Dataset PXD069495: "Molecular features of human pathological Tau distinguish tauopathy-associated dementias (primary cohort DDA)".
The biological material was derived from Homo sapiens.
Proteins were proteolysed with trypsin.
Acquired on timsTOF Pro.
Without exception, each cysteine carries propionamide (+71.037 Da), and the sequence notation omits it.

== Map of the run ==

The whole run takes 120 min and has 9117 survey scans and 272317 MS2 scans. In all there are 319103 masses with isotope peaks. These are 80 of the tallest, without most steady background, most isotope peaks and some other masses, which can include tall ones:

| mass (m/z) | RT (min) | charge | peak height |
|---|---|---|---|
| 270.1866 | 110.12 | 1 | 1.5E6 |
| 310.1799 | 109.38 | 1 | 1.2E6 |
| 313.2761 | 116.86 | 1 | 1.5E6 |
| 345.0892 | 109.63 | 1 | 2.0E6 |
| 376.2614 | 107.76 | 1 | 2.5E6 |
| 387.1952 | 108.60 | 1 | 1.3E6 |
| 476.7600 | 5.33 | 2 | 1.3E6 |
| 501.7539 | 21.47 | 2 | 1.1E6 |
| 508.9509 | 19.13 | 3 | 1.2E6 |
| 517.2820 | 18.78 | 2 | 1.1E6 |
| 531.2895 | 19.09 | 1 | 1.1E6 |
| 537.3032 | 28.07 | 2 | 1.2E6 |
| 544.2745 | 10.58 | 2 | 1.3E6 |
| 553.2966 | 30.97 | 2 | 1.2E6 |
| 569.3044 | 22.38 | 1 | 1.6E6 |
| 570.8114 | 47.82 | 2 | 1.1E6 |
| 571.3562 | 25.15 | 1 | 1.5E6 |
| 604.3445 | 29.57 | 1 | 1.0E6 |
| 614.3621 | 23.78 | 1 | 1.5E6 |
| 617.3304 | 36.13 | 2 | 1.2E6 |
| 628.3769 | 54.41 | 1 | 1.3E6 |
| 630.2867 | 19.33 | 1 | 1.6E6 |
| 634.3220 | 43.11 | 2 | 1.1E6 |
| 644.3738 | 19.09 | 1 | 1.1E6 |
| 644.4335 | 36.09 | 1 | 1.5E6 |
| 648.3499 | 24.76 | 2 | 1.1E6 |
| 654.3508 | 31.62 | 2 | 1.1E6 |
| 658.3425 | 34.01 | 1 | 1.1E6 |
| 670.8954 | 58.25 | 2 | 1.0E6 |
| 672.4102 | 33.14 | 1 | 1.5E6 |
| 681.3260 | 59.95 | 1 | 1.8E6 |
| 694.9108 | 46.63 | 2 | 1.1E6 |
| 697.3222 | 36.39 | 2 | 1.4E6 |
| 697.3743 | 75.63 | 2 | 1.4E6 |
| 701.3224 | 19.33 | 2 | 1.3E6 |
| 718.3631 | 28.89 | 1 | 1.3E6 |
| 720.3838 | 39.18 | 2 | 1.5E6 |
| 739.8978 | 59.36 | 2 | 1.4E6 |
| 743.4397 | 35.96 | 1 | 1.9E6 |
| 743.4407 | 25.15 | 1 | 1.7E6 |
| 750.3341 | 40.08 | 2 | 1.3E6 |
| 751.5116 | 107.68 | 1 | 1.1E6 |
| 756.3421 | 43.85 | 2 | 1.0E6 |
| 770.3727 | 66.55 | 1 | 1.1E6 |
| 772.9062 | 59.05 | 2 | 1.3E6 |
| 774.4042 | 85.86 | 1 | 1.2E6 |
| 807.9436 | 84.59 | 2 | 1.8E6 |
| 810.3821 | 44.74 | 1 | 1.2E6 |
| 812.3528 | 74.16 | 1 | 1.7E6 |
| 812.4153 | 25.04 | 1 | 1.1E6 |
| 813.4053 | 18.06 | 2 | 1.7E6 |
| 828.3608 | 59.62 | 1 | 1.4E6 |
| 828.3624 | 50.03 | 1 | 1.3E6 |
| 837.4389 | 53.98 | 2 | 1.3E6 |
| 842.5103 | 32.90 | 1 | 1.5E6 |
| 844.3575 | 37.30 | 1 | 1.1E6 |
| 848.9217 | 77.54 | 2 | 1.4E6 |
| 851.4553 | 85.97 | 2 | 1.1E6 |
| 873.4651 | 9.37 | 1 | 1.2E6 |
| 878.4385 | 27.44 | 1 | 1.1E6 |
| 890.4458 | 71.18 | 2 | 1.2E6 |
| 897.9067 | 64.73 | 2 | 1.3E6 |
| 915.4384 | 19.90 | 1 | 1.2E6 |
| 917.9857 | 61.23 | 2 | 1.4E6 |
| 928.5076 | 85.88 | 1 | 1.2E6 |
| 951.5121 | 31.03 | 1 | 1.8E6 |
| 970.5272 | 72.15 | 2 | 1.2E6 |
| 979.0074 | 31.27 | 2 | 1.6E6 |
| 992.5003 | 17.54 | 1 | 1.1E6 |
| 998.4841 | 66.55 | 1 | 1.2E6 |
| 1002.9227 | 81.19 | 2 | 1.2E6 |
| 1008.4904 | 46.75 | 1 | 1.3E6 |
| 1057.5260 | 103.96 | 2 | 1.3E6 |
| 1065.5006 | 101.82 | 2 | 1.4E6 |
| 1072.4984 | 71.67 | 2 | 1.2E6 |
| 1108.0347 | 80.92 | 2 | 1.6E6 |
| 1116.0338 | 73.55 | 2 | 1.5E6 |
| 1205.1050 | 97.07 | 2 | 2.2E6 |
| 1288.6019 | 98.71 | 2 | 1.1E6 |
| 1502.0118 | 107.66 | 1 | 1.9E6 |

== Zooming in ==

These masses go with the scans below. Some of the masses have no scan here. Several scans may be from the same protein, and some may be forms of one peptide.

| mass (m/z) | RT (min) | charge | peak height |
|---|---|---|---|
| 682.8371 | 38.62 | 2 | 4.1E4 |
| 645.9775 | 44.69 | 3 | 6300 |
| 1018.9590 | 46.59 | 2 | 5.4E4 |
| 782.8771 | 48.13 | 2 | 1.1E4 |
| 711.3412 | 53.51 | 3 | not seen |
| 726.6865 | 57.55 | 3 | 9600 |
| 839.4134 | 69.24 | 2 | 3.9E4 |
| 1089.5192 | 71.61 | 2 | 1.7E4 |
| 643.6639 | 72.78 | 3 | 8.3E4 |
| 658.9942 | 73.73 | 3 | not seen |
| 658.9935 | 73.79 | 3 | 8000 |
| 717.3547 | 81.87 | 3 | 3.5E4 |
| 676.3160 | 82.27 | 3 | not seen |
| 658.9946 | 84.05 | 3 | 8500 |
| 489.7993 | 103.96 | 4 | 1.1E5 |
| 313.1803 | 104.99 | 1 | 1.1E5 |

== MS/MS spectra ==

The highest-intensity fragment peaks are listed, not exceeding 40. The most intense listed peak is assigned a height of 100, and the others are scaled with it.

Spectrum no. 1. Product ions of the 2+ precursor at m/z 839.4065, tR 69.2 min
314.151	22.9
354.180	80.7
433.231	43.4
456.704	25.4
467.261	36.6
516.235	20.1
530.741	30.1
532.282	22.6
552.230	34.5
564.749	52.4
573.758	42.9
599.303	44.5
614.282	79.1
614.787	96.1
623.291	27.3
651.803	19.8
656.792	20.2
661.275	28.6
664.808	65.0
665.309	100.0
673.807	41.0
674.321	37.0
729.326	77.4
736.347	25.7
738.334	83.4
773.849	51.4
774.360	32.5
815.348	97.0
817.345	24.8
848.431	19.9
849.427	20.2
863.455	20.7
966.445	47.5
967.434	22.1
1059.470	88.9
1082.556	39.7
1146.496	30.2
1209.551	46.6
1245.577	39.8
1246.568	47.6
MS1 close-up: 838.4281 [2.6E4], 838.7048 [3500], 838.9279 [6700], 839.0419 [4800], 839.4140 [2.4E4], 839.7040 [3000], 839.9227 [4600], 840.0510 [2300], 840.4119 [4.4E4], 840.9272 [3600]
Rank 1: RPSANCDPFSVTEAL
Estimated probability: 0.99
From: Glutamine synthetase (GLUL, P15104)
Peak assignments: y4 433.23, y8 863.46, b7 815.35, b8(2+) 456.70, b9 1059.47, b10 1146.50, b10(2+) 573.76, b11 1245.58, b11(2+) 623.29, b12(2+) 673.81, b13(2+) 738.33, b14(2+) 773.85, b10-H2O(2+) 564.75, b11-H2O(2+) 614.28, b11-NH3(2+) 614.79, b12-H2O(2+) 664.81, b12-NH3(2+) 665.31, b13-H2O(2+) 729.33, internal PFSVT 532.28

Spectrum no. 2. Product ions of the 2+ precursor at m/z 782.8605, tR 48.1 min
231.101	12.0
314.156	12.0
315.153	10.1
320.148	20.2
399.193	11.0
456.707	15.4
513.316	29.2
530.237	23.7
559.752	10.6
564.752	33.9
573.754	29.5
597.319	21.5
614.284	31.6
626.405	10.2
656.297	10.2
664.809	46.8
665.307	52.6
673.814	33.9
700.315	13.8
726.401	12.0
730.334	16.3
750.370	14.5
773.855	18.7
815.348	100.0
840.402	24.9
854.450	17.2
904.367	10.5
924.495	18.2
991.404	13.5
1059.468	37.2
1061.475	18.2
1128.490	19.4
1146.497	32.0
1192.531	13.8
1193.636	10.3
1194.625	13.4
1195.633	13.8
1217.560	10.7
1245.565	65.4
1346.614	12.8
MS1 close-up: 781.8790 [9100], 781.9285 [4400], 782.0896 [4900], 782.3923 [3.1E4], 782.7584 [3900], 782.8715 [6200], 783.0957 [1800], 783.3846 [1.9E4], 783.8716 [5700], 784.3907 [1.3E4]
Relative to scan 1, this peptide measures about 113.09 Da lighter. Shared peaks include that scan's b7, b8(2+), b9, b10, b10(2+), b11 and b12(2+). Shifted by that mass: that scan's y4 to 320.15 (y3 here), y8 to 750.37 (y7 here).
Rank 1: RPSANCDPFSVTEA
Estimated probability: 0.99
From: Glutamine synthetase (GLUL, P15104)
Peak assignments: y3 320.15, y7 750.37, b6 700.32, b7 815.35, b8(2+) 456.71, b9 1059.47, b9(2+) 530.24, b10 1146.50, b10(2+) 573.75, b11 1245.57, b12 1346.61, b12(2+) 673.81, b10-H2O 1128.49, b10-H2O(2+) 564.75, b11-H2O(2+) 614.28, b12-H2O(2+) 664.81, b12-NH3(2+) 665.31, parent-H2O(2+) 773.86

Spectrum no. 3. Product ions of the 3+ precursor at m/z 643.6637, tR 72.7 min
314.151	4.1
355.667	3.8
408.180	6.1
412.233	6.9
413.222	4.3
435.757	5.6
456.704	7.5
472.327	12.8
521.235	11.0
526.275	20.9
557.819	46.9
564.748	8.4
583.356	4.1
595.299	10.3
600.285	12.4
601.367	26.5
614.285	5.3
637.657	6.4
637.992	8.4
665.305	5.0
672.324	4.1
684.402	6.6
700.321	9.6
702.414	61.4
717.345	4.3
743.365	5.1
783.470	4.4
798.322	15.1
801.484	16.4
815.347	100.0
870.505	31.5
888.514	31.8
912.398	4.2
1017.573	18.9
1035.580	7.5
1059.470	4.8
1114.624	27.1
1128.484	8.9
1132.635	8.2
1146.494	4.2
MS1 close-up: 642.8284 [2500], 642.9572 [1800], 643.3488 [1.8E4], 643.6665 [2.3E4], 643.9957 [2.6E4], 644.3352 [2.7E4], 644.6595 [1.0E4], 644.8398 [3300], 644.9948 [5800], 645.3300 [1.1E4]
Against scan 1, the neutral mass is about 251.17 Da heavier. Shared peaks include scan 1's b7, b8(2+) and b9. Moved by the same mass: that scan's y8 to 1114.62 (y10 here).
Rank 1: RPSANCDPFS[Dehydrated]VTEALIR
Estimated probability: 0.90
From: Glutamine synthetase (GLUL, P15104)
Peak assignments: y4 472.33, y5 601.37, y6 702.41, y7 801.48, y8 870.51, y8(2+) 435.76, y9 1017.57, y10 1114.62, y10(2+) 557.82, b4 412.23, b5 526.28, b6 700.32, b7 815.35, b7(2+) 408.18, b8 912.40, b8(2+) 456.70, b9 1059.47, b10 1128.48, b10(2+) 564.75, b11(2+) 614.29, y5-H2O 583.36, y6-H2O 684.40, y7-H2O 783.47, b7-NH3 798.32, b9-H2O(2+) 521.24, a6 672.32, parent-H2O(3+) 637.66, parent-NH3(3+) 637.99, internal PFS[Dehydrated] 314.15, internal PFS[Dehydrated]V 413.22

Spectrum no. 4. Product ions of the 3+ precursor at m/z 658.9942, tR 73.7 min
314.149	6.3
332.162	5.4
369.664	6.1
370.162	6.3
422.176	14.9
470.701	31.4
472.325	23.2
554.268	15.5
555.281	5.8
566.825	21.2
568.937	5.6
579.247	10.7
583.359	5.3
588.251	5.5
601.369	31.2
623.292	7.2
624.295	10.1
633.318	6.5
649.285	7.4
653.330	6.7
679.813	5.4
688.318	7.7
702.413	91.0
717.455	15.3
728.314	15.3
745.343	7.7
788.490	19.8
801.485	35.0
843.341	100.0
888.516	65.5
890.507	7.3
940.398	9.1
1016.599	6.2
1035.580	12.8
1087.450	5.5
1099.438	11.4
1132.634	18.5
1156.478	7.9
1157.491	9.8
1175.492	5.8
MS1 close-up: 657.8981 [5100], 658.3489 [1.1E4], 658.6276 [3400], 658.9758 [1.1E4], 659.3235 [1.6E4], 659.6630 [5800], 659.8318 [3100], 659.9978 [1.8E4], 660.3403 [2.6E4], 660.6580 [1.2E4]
Compared with scan 3, the neutral mass is about 45.99 Da heavier. The peaks in common include scan 3's y4, y5, y6 and y7.
Rank 1: [Formyl]-RPSANCDPFSVTEALIR
Estimated probability: 0.60
Runners-up: RPS[Formyl]ANCDPFSVTEALIR (prob. 0.20)
These differ only in where the modification sits.
From: Glutamine synthetase (GLUL, P15104), if the peptide is right
Peak assignments for the leading candidate: y4 472.33, y5 601.37, y6 702.41, y7 801.49, y8 888.52, y9 1035.58, y10 1132.63, y10(2+) 566.83, b5 554.27, b6 728.31, b7 843.34, b7(2+) 422.18, b8 940.40, b8(2+) 470.70, b9 1087.45, y5-H2O 583.36, b10-H2O 1156.48, b10-NH3(2+) 579.25, parent-NH3(3+) 653.33, internal PFS-H2O 314.15, internal PFS 332.16, b10-H2O iso1 1157.49

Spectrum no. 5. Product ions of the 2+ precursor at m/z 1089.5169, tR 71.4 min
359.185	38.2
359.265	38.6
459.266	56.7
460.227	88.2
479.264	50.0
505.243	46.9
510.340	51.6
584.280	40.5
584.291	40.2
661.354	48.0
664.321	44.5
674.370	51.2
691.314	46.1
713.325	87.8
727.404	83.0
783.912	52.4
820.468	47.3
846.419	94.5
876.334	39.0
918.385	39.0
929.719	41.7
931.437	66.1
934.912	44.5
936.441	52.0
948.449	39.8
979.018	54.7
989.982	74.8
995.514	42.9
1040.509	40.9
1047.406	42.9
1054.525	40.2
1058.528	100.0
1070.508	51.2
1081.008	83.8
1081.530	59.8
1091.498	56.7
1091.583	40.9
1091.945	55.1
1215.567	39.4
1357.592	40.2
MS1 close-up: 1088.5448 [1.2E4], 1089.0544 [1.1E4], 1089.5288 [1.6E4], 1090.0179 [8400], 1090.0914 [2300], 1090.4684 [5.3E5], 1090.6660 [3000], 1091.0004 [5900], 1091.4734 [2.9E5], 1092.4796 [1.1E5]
Rank 1: [Formyl]-LTGFHETSNINDFSAGVANR
Estimated probability: 0.20
Runners-up: LT[Formyl]GFHETSNINDFSAGVANR (prob. 0.10); MEAAFGQVAGSACPRRGGEGR (prob. 0.05)
From: Glutamine synthetase (GLUL, P15104), if the peptide is right
Peak assignments for the leading candidate: y4 459.27, y7 674.37, y9 936.44, b5 584.28, b6 713.33, b12 1357.59, y17-NH3(2+) 931.44, parent-NH3(2+) 1081.01

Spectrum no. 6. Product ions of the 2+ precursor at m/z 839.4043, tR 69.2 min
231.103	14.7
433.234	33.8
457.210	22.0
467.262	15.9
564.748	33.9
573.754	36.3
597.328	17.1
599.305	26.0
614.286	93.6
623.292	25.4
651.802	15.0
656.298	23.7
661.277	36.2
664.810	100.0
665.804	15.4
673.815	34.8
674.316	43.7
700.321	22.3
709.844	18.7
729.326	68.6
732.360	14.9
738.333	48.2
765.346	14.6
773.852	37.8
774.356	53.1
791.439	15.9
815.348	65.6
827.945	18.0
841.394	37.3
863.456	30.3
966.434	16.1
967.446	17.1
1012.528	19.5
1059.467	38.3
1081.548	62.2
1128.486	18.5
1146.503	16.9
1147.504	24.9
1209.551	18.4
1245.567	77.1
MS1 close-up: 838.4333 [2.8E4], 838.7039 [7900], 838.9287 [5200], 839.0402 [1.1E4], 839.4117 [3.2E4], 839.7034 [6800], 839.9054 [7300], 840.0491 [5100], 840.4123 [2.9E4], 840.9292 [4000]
Same precursor as scan 1 and at about the same time. Recurring here: that scan's b10(2+), b11, b11(2+), b12(2+), b13(2+), b14(2+), y4 and y8.
Rank 1: RPSANCDPFSVTEAL
Estimated probability: 0.99
From: Glutamine synthetase (GLUL, P15104)
Peak assignments: y4 433.23, y8 863.46, b6 700.32, b7 815.35, b9 1059.47, b10 1146.50, b10(2+) 573.75, b11 1245.57, b11(2+) 623.29, b12(2+) 673.82, b13(2+) 738.33, b14(2+) 773.85, b10-H2O 1128.49, b10-H2O(2+) 564.75, b11-H2O(2+) 614.29, b12-H2O(2+) 664.81, b13-H2O(2+) 729.33, b14-NH3(2+) 765.35, b12(2+) iso1 674.32, b14(2+) iso1 774.36

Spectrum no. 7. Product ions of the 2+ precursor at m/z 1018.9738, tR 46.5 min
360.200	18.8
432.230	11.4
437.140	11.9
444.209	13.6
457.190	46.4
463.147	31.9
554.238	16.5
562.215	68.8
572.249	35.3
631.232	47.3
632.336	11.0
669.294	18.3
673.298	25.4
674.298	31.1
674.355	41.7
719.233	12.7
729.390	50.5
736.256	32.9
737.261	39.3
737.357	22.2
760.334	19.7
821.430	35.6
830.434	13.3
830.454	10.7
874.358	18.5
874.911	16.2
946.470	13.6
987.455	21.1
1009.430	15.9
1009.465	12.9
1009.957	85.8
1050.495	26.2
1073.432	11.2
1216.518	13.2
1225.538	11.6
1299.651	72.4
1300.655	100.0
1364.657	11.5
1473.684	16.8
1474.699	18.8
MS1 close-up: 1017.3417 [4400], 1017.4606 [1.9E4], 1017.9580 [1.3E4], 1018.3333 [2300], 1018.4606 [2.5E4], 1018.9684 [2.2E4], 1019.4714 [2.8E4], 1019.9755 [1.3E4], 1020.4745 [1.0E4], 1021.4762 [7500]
Rank 1: TGFHETSNINDFSAGVANR
Estimated probability: 0.99
From: Glutamine synthetase (GLUL, P15104)
Peak assignments: y3 360.20, y7 674.36, y8 821.43, y10 1050.50, y13 1364.66, b5 572.25, b6 673.30, b7 760.33, b8 874.36, b9 987.46, b11 1216.52, b17(2+) 874.91, b5-H2O 554.24, parent-H2O(2+) 1009.96

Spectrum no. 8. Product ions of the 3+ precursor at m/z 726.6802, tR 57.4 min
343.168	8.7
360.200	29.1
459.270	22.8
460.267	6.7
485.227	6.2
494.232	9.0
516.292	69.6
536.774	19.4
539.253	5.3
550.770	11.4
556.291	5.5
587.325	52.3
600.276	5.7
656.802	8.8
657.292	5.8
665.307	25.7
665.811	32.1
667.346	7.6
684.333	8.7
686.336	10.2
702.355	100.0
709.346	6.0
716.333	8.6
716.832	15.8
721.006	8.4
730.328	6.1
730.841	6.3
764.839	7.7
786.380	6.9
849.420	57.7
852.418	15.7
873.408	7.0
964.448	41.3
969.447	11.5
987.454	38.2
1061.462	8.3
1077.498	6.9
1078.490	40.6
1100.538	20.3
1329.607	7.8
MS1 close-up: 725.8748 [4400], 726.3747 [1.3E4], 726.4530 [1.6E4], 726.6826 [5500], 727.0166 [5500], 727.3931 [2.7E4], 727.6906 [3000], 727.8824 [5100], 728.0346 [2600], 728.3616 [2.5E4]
Rank 1: LTGFHETSNINDFS[Formyl]AGVANR
Estimated probability: 0.90
From: Glutamine synthetase (GLUL, P15104)
Peak assignments: y3 360.20, y4 459.27, y5 516.29, y6 587.33, y7 702.36, y8 849.42, y9 964.45, y10 1078.49, b5 556.29, b6(2+) 343.17, b7 786.38, b8 873.41, b9 987.45, b9(2+) 494.23, b10 1100.54, b10(2+) 550.77, b12 1329.61, b12(2+) 665.31, y7-H2O 684.33, y10-NH3 1061.46, b9-H2O 969.45, b9-H2O(2+) 485.23, b12-NH3(2+) 656.80, b13-NH3(2+) 730.33, parent-NH3(3+) 721.01, b12(2+) iso1 665.81

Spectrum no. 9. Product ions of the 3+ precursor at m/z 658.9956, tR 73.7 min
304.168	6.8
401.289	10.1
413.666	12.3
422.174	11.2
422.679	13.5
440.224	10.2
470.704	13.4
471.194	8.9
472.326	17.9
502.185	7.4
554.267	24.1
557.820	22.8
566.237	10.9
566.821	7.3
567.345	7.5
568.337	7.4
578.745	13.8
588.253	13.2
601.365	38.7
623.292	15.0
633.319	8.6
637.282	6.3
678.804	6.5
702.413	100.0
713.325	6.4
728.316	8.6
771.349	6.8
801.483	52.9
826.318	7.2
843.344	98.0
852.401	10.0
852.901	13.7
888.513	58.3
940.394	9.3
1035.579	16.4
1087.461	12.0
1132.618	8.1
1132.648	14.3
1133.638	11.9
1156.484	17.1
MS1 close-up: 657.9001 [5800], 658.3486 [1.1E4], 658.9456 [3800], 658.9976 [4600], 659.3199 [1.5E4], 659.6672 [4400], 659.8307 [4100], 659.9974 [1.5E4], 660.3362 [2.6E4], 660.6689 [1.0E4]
Rank 1: [Formyl]-RPSANCDPFSVTEALIR
Estimated probability: 0.50
Runners-up: RPS[Formyl]ANCDPFSVTEALIR (prob. 0.30)
These differ only in where the modification sits.
From: Glutamine synthetase (GLUL, P15104), if the peptide is right
Peak assignments for the leading candidate: y3 401.29, y4 472.33, y5 601.37, y6 702.41, y7 801.48, y8 888.51, y9 1035.58, y10(2+) 566.82, b4 440.22, b5 554.27, b6 728.32, b7 843.34, b7(2+) 422.17, b8 940.39, b8(2+) 470.70, b9 1087.46, b11(2+) 637.28, y10-H2O(2+) 557.82, b7-NH3 826.32, b10-H2O 1156.48, b10-H2O(2+) 578.75, b12-H2O(2+) 678.80

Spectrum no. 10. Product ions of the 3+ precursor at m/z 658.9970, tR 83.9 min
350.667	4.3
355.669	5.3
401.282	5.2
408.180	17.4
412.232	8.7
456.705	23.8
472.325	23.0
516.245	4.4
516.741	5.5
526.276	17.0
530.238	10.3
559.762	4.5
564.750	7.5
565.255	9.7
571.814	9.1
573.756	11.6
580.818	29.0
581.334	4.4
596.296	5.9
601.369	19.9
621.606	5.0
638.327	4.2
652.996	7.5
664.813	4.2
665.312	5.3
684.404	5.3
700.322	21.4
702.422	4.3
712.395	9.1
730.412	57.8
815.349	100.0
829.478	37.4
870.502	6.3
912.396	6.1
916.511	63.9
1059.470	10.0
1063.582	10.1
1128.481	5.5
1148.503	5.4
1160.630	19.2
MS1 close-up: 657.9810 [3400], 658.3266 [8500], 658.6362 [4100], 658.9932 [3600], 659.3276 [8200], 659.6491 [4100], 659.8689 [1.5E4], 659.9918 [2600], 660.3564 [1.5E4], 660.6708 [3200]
Compared with scan 3, the neutral mass is about 46.00 Da heavier. Recurring here: that scan's b6, b7, b7(2+), b8, b8(2+), b9, y4 and y5. Moved by the same mass, divided by the ion's charge: scan 3's y8 to 916.51, y9 to 1063.58, y10 to 1160.63, y10(2+) to 580.82.
Rank 1: RPSANCDPFSVT[Formyl]EALIR
Estimated probability: 0.90
From: Glutamine synthetase (GLUL, P15104)
Peak assignments: y3 401.28, y4 472.33, y5 601.37, y6 730.41, y7 829.48, y8 916.51, y9 1063.58, y10 1160.63, y10(2+) 580.82, y11(2+) 638.33, b4 412.23, b5 526.28, b6 700.32, b6(2+) 350.67, b7 815.35, b7(2+) 408.18, b8 912.40, b8(2+) 456.71, b9 1059.47, b9(2+) 530.24, b10(2+) 573.76, y6-H2O 712.40, y10-H2O(2+) 571.81, b10-H2O 1128.48, b10-H2O(2+) 564.75, parent-H2O(3+) 653.00, b10-H2O(2+) iso1 565.26

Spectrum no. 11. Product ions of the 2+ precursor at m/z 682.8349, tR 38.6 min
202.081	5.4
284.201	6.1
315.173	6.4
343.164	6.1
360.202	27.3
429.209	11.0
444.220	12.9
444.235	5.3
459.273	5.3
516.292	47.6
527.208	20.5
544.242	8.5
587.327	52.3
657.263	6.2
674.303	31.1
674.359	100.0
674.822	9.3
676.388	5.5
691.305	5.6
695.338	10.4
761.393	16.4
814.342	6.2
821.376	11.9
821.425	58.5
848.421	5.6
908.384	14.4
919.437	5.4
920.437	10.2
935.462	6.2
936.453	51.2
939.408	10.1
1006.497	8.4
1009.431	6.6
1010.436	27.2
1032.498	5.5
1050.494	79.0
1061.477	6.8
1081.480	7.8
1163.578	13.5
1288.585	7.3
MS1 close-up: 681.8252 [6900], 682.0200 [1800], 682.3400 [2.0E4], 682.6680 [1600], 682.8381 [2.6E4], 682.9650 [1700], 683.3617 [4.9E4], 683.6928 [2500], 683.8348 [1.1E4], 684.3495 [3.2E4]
Compared with scan 7, this peptide measures about 672.28 Da lighter. Recurring here: that scan's y3, y7, y8 and y10. Moved by the same mass: scan 7's b8 to 202.08 (b2 here), b11 to 544.24 (b5 here).
Rank 1: SNINDFSAGVANR
Estimated probability: 0.99
From: Glutamine synthetase (GLUL, P15104)
Peak assignments: y3 360.20, y4 459.27, y5 516.29, y6 587.33, y7 674.36, y8 821.43, y9 936.45, y10 1050.49, y11 1163.58, b2 202.08, b4 429.21, b5 544.24, b6 691.31, y9-NH3 919.44, y10-H2O 1032.50, b5-NH3 527.21, internal IND 343.16

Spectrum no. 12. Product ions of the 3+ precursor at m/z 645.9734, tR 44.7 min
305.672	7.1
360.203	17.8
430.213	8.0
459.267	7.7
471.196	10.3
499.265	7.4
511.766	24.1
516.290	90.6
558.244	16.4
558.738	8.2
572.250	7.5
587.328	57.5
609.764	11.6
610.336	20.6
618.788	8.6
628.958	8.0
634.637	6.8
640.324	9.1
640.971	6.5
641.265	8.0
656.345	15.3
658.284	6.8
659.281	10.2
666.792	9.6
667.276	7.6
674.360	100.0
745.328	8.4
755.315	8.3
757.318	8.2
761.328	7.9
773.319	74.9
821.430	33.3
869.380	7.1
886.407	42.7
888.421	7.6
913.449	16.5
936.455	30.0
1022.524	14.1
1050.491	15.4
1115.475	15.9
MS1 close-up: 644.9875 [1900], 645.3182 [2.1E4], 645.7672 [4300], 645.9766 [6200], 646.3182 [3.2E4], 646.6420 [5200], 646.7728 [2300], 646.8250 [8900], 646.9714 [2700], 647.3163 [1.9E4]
Compared with scan 7, the neutral mass is about 101.03 Da lighter. Recurring here: scan 7's y3, y7, y8 and y10. Shifted by that mass: scan 7's b6 to 572.25 (b5 here), b8 to 773.32 (b7 here), b9 to 886.41 (b8 here), b11 to 1115.48 (b10 here).
Rank 1: GFHETSNINDFSAGVANR
Estimated probability: 0.99
From: Glutamine synthetase (GLUL, P15104)
Peak assignments: y3 360.20, y4 459.27, y5 516.29, y6 587.33, y7 674.36, y8 821.43, y9 936.46, y10 1050.49, b4 471.20, b5 572.25, b6 659.28, b7 773.32, b8 886.41, b10 1115.48, b10(2+) 558.24, y5-NH3 499.27, y7-H2O 656.35, b6-H2O 641.27, b7-H2O 755.32, b8-NH3 869.38, a7 745.33

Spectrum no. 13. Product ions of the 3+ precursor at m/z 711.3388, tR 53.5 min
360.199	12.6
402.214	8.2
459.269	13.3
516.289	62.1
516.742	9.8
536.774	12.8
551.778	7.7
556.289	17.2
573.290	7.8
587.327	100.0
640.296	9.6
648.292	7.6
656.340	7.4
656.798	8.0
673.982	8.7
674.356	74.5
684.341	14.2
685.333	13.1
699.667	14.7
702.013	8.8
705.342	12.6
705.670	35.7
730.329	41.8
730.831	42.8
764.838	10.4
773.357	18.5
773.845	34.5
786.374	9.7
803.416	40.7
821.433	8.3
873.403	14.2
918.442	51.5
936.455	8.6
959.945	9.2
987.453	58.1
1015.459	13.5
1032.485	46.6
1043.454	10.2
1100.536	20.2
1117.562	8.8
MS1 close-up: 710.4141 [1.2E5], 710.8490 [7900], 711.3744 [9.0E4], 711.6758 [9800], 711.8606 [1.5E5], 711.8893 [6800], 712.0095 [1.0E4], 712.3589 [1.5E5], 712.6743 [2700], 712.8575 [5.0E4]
Rank 1: unidentified

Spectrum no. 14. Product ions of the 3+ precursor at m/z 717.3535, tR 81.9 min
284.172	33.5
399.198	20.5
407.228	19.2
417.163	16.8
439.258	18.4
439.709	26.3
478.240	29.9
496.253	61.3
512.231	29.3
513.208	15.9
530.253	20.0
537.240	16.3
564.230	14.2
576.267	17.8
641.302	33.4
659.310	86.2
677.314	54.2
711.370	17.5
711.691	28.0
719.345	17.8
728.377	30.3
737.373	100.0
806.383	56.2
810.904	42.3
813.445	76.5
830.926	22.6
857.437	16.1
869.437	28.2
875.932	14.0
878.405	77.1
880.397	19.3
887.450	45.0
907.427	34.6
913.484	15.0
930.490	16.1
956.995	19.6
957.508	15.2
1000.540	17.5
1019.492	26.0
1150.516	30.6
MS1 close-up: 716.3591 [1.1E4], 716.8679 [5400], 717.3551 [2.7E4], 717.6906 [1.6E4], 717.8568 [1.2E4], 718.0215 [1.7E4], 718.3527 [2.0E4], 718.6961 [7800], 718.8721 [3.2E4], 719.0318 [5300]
Rank 1: LTGFHETSNINDFSAGVANR
Estimated probability: 0.55
Runners-up: LGLDSEM[Oxidation]IMRPSETEINAK (prob. 0.05)
Another sequence also explains some of the peaks.
From: Glutamine synthetase (GLUL, P15104), if the peptide is right
Peak assignments for the leading candidate: -

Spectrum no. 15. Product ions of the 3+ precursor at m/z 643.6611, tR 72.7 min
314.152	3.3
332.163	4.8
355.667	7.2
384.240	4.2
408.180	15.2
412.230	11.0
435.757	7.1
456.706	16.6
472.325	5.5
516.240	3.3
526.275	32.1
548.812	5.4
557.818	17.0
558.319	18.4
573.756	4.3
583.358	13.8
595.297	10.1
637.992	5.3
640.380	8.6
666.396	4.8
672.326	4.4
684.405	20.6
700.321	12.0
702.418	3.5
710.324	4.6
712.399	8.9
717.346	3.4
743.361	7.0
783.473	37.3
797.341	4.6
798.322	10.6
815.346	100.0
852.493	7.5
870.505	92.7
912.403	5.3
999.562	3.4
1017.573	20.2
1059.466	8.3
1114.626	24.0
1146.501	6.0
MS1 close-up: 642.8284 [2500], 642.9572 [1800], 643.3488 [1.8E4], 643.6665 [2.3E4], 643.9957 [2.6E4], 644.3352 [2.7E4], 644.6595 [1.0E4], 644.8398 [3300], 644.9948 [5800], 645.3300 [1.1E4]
The same precursor as scan 3 and at about the same time. A modification may sit on another residue here, which would move the fragments between the two sites. The peaks in common include that scan's b8(2+), b9, y4, y8, y8(2+), y9, y10 and y10(2+).
Rank 1: RPSANCDPFSVTE[Dehydrated]ALIR
Estimated probability: 0.65
Runners-up: RPSANCDPFSVT[Dehydrated]EALIR (prob. 0.25)
These differ only in where the modification sits.
From: Glutamine synthetase (GLUL, P15104)
Peak assignments for the leading candidate: y4 472.33, y5 583.36, y6 684.41, y7 783.47, y8 870.51, y8(2+) 435.76, y9 1017.57, y10 1114.63, y10(2+) 557.82, b4 412.23, b5 526.28, b6 700.32, b7 815.35, b7(2+) 408.18, b8 912.40, b8(2+) 456.71, b9 1059.47, b10 1146.50, b10(2+) 573.76, y6-H2O 666.40, y8-H2O 852.49, y9-H2O 999.56, y10-H2O(2+) 548.81, b7-H2O 797.34, b7-NH3 798.32, a6 672.33, internal PFS-H2O 314.15, internal PFS 332.16, y10(2+) iso1 558.32

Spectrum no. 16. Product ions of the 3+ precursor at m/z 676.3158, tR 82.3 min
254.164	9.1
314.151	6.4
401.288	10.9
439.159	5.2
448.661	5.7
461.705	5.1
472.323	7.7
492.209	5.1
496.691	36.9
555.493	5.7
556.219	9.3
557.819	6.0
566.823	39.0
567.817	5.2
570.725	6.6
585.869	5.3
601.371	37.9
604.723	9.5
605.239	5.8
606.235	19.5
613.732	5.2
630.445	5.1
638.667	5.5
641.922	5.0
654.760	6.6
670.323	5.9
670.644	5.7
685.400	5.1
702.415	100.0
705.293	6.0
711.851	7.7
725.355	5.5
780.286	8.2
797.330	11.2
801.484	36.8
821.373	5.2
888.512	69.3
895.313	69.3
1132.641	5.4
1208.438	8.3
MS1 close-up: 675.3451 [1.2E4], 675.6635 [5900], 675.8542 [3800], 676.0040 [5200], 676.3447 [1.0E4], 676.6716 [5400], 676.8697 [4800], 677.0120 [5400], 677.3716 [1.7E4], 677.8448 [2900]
Relative to scan 10, the neutral mass is about 51.96 Da heavier. Recurring here: scan 10's y3, y4 and y5.
Rank 1: RPS[Phospho]ANCDPFSVTEALIR
Estimated probability: 0.95
From: Glutamine synthetase (GLUL, P15104)
Peak assignments: y3 401.29, y4 472.32, y5 601.37, y6 702.42, y7 801.48, y8 888.51, y10 1132.64, y10(2+) 566.82, b2 254.16, b5 606.24, b6 780.29, b7 895.31, b8(2+) 496.69, b10(2+) 613.73, y6-NH3 685.40, y10-H2O(2+) 557.82, b7-H3PO4 797.33, b7-H2O(2+) 439.16, b10-H2O 1208.44, b10-H2O(2+) 604.72, b11-NH3(2+) 654.76, b12-NH3(2+) 705.29, b15-H3PO4(2+) 821.37, parent-H2O(3+) 670.32, parent-NH3(3+) 670.64

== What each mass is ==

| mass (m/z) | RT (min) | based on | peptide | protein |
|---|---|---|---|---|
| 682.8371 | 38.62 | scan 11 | SNINDFSAGVANR | GLUL |
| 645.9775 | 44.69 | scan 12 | GFHETSNINDFSAGVANR | GLUL |
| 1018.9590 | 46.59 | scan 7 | TGFHETSNINDFSAGVANR | GLUL |
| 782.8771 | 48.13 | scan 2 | RPSANCDPFSVTEA | GLUL |
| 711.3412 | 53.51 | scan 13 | unlabelled | - |
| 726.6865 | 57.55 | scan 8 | LTGFHETSNINDFS[Formyl]AGVANR | GLUL |
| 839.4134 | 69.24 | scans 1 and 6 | RPSANCDPFSVTEAL | GLUL |
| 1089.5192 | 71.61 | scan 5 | [Formyl]-LTGFHETSNINDFSAGVANR (only a guess) | GLUL, if the peptide is right |
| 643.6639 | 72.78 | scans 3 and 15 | RPSANCDPFS[Dehydrated]VTEALIR | GLUL |
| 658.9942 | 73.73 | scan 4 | [Formyl]-RPSANCDPFSVTEALIR (uncertain) | GLUL, if the peptide is right |
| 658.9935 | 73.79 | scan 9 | [Formyl]-RPSANCDPFSVTEALIR (only a guess) | GLUL, if the peptide is right |
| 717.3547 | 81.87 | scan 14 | LTGFHETSNINDFSAGVANR (uncertain) | GLUL, if the peptide is right |
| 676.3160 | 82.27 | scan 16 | RPS[Phospho]ANCDPFSVTEALIR | GLUL |
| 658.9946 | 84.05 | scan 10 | RPSANCDPFSVT[Formyl]EALIR | GLUL |
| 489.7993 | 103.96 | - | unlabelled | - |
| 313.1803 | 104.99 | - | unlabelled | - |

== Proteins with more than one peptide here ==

- Scans 1, 2, 3, 6, 7, 8, 10, 11, 12, 15 and 16: 7 peptides of Glutamine synthetase (GLUL, P15104). These scans cover residues 300-319 and 341-357 of its 373 residues. Scans 4, 5, 9 and 14 may belong here too.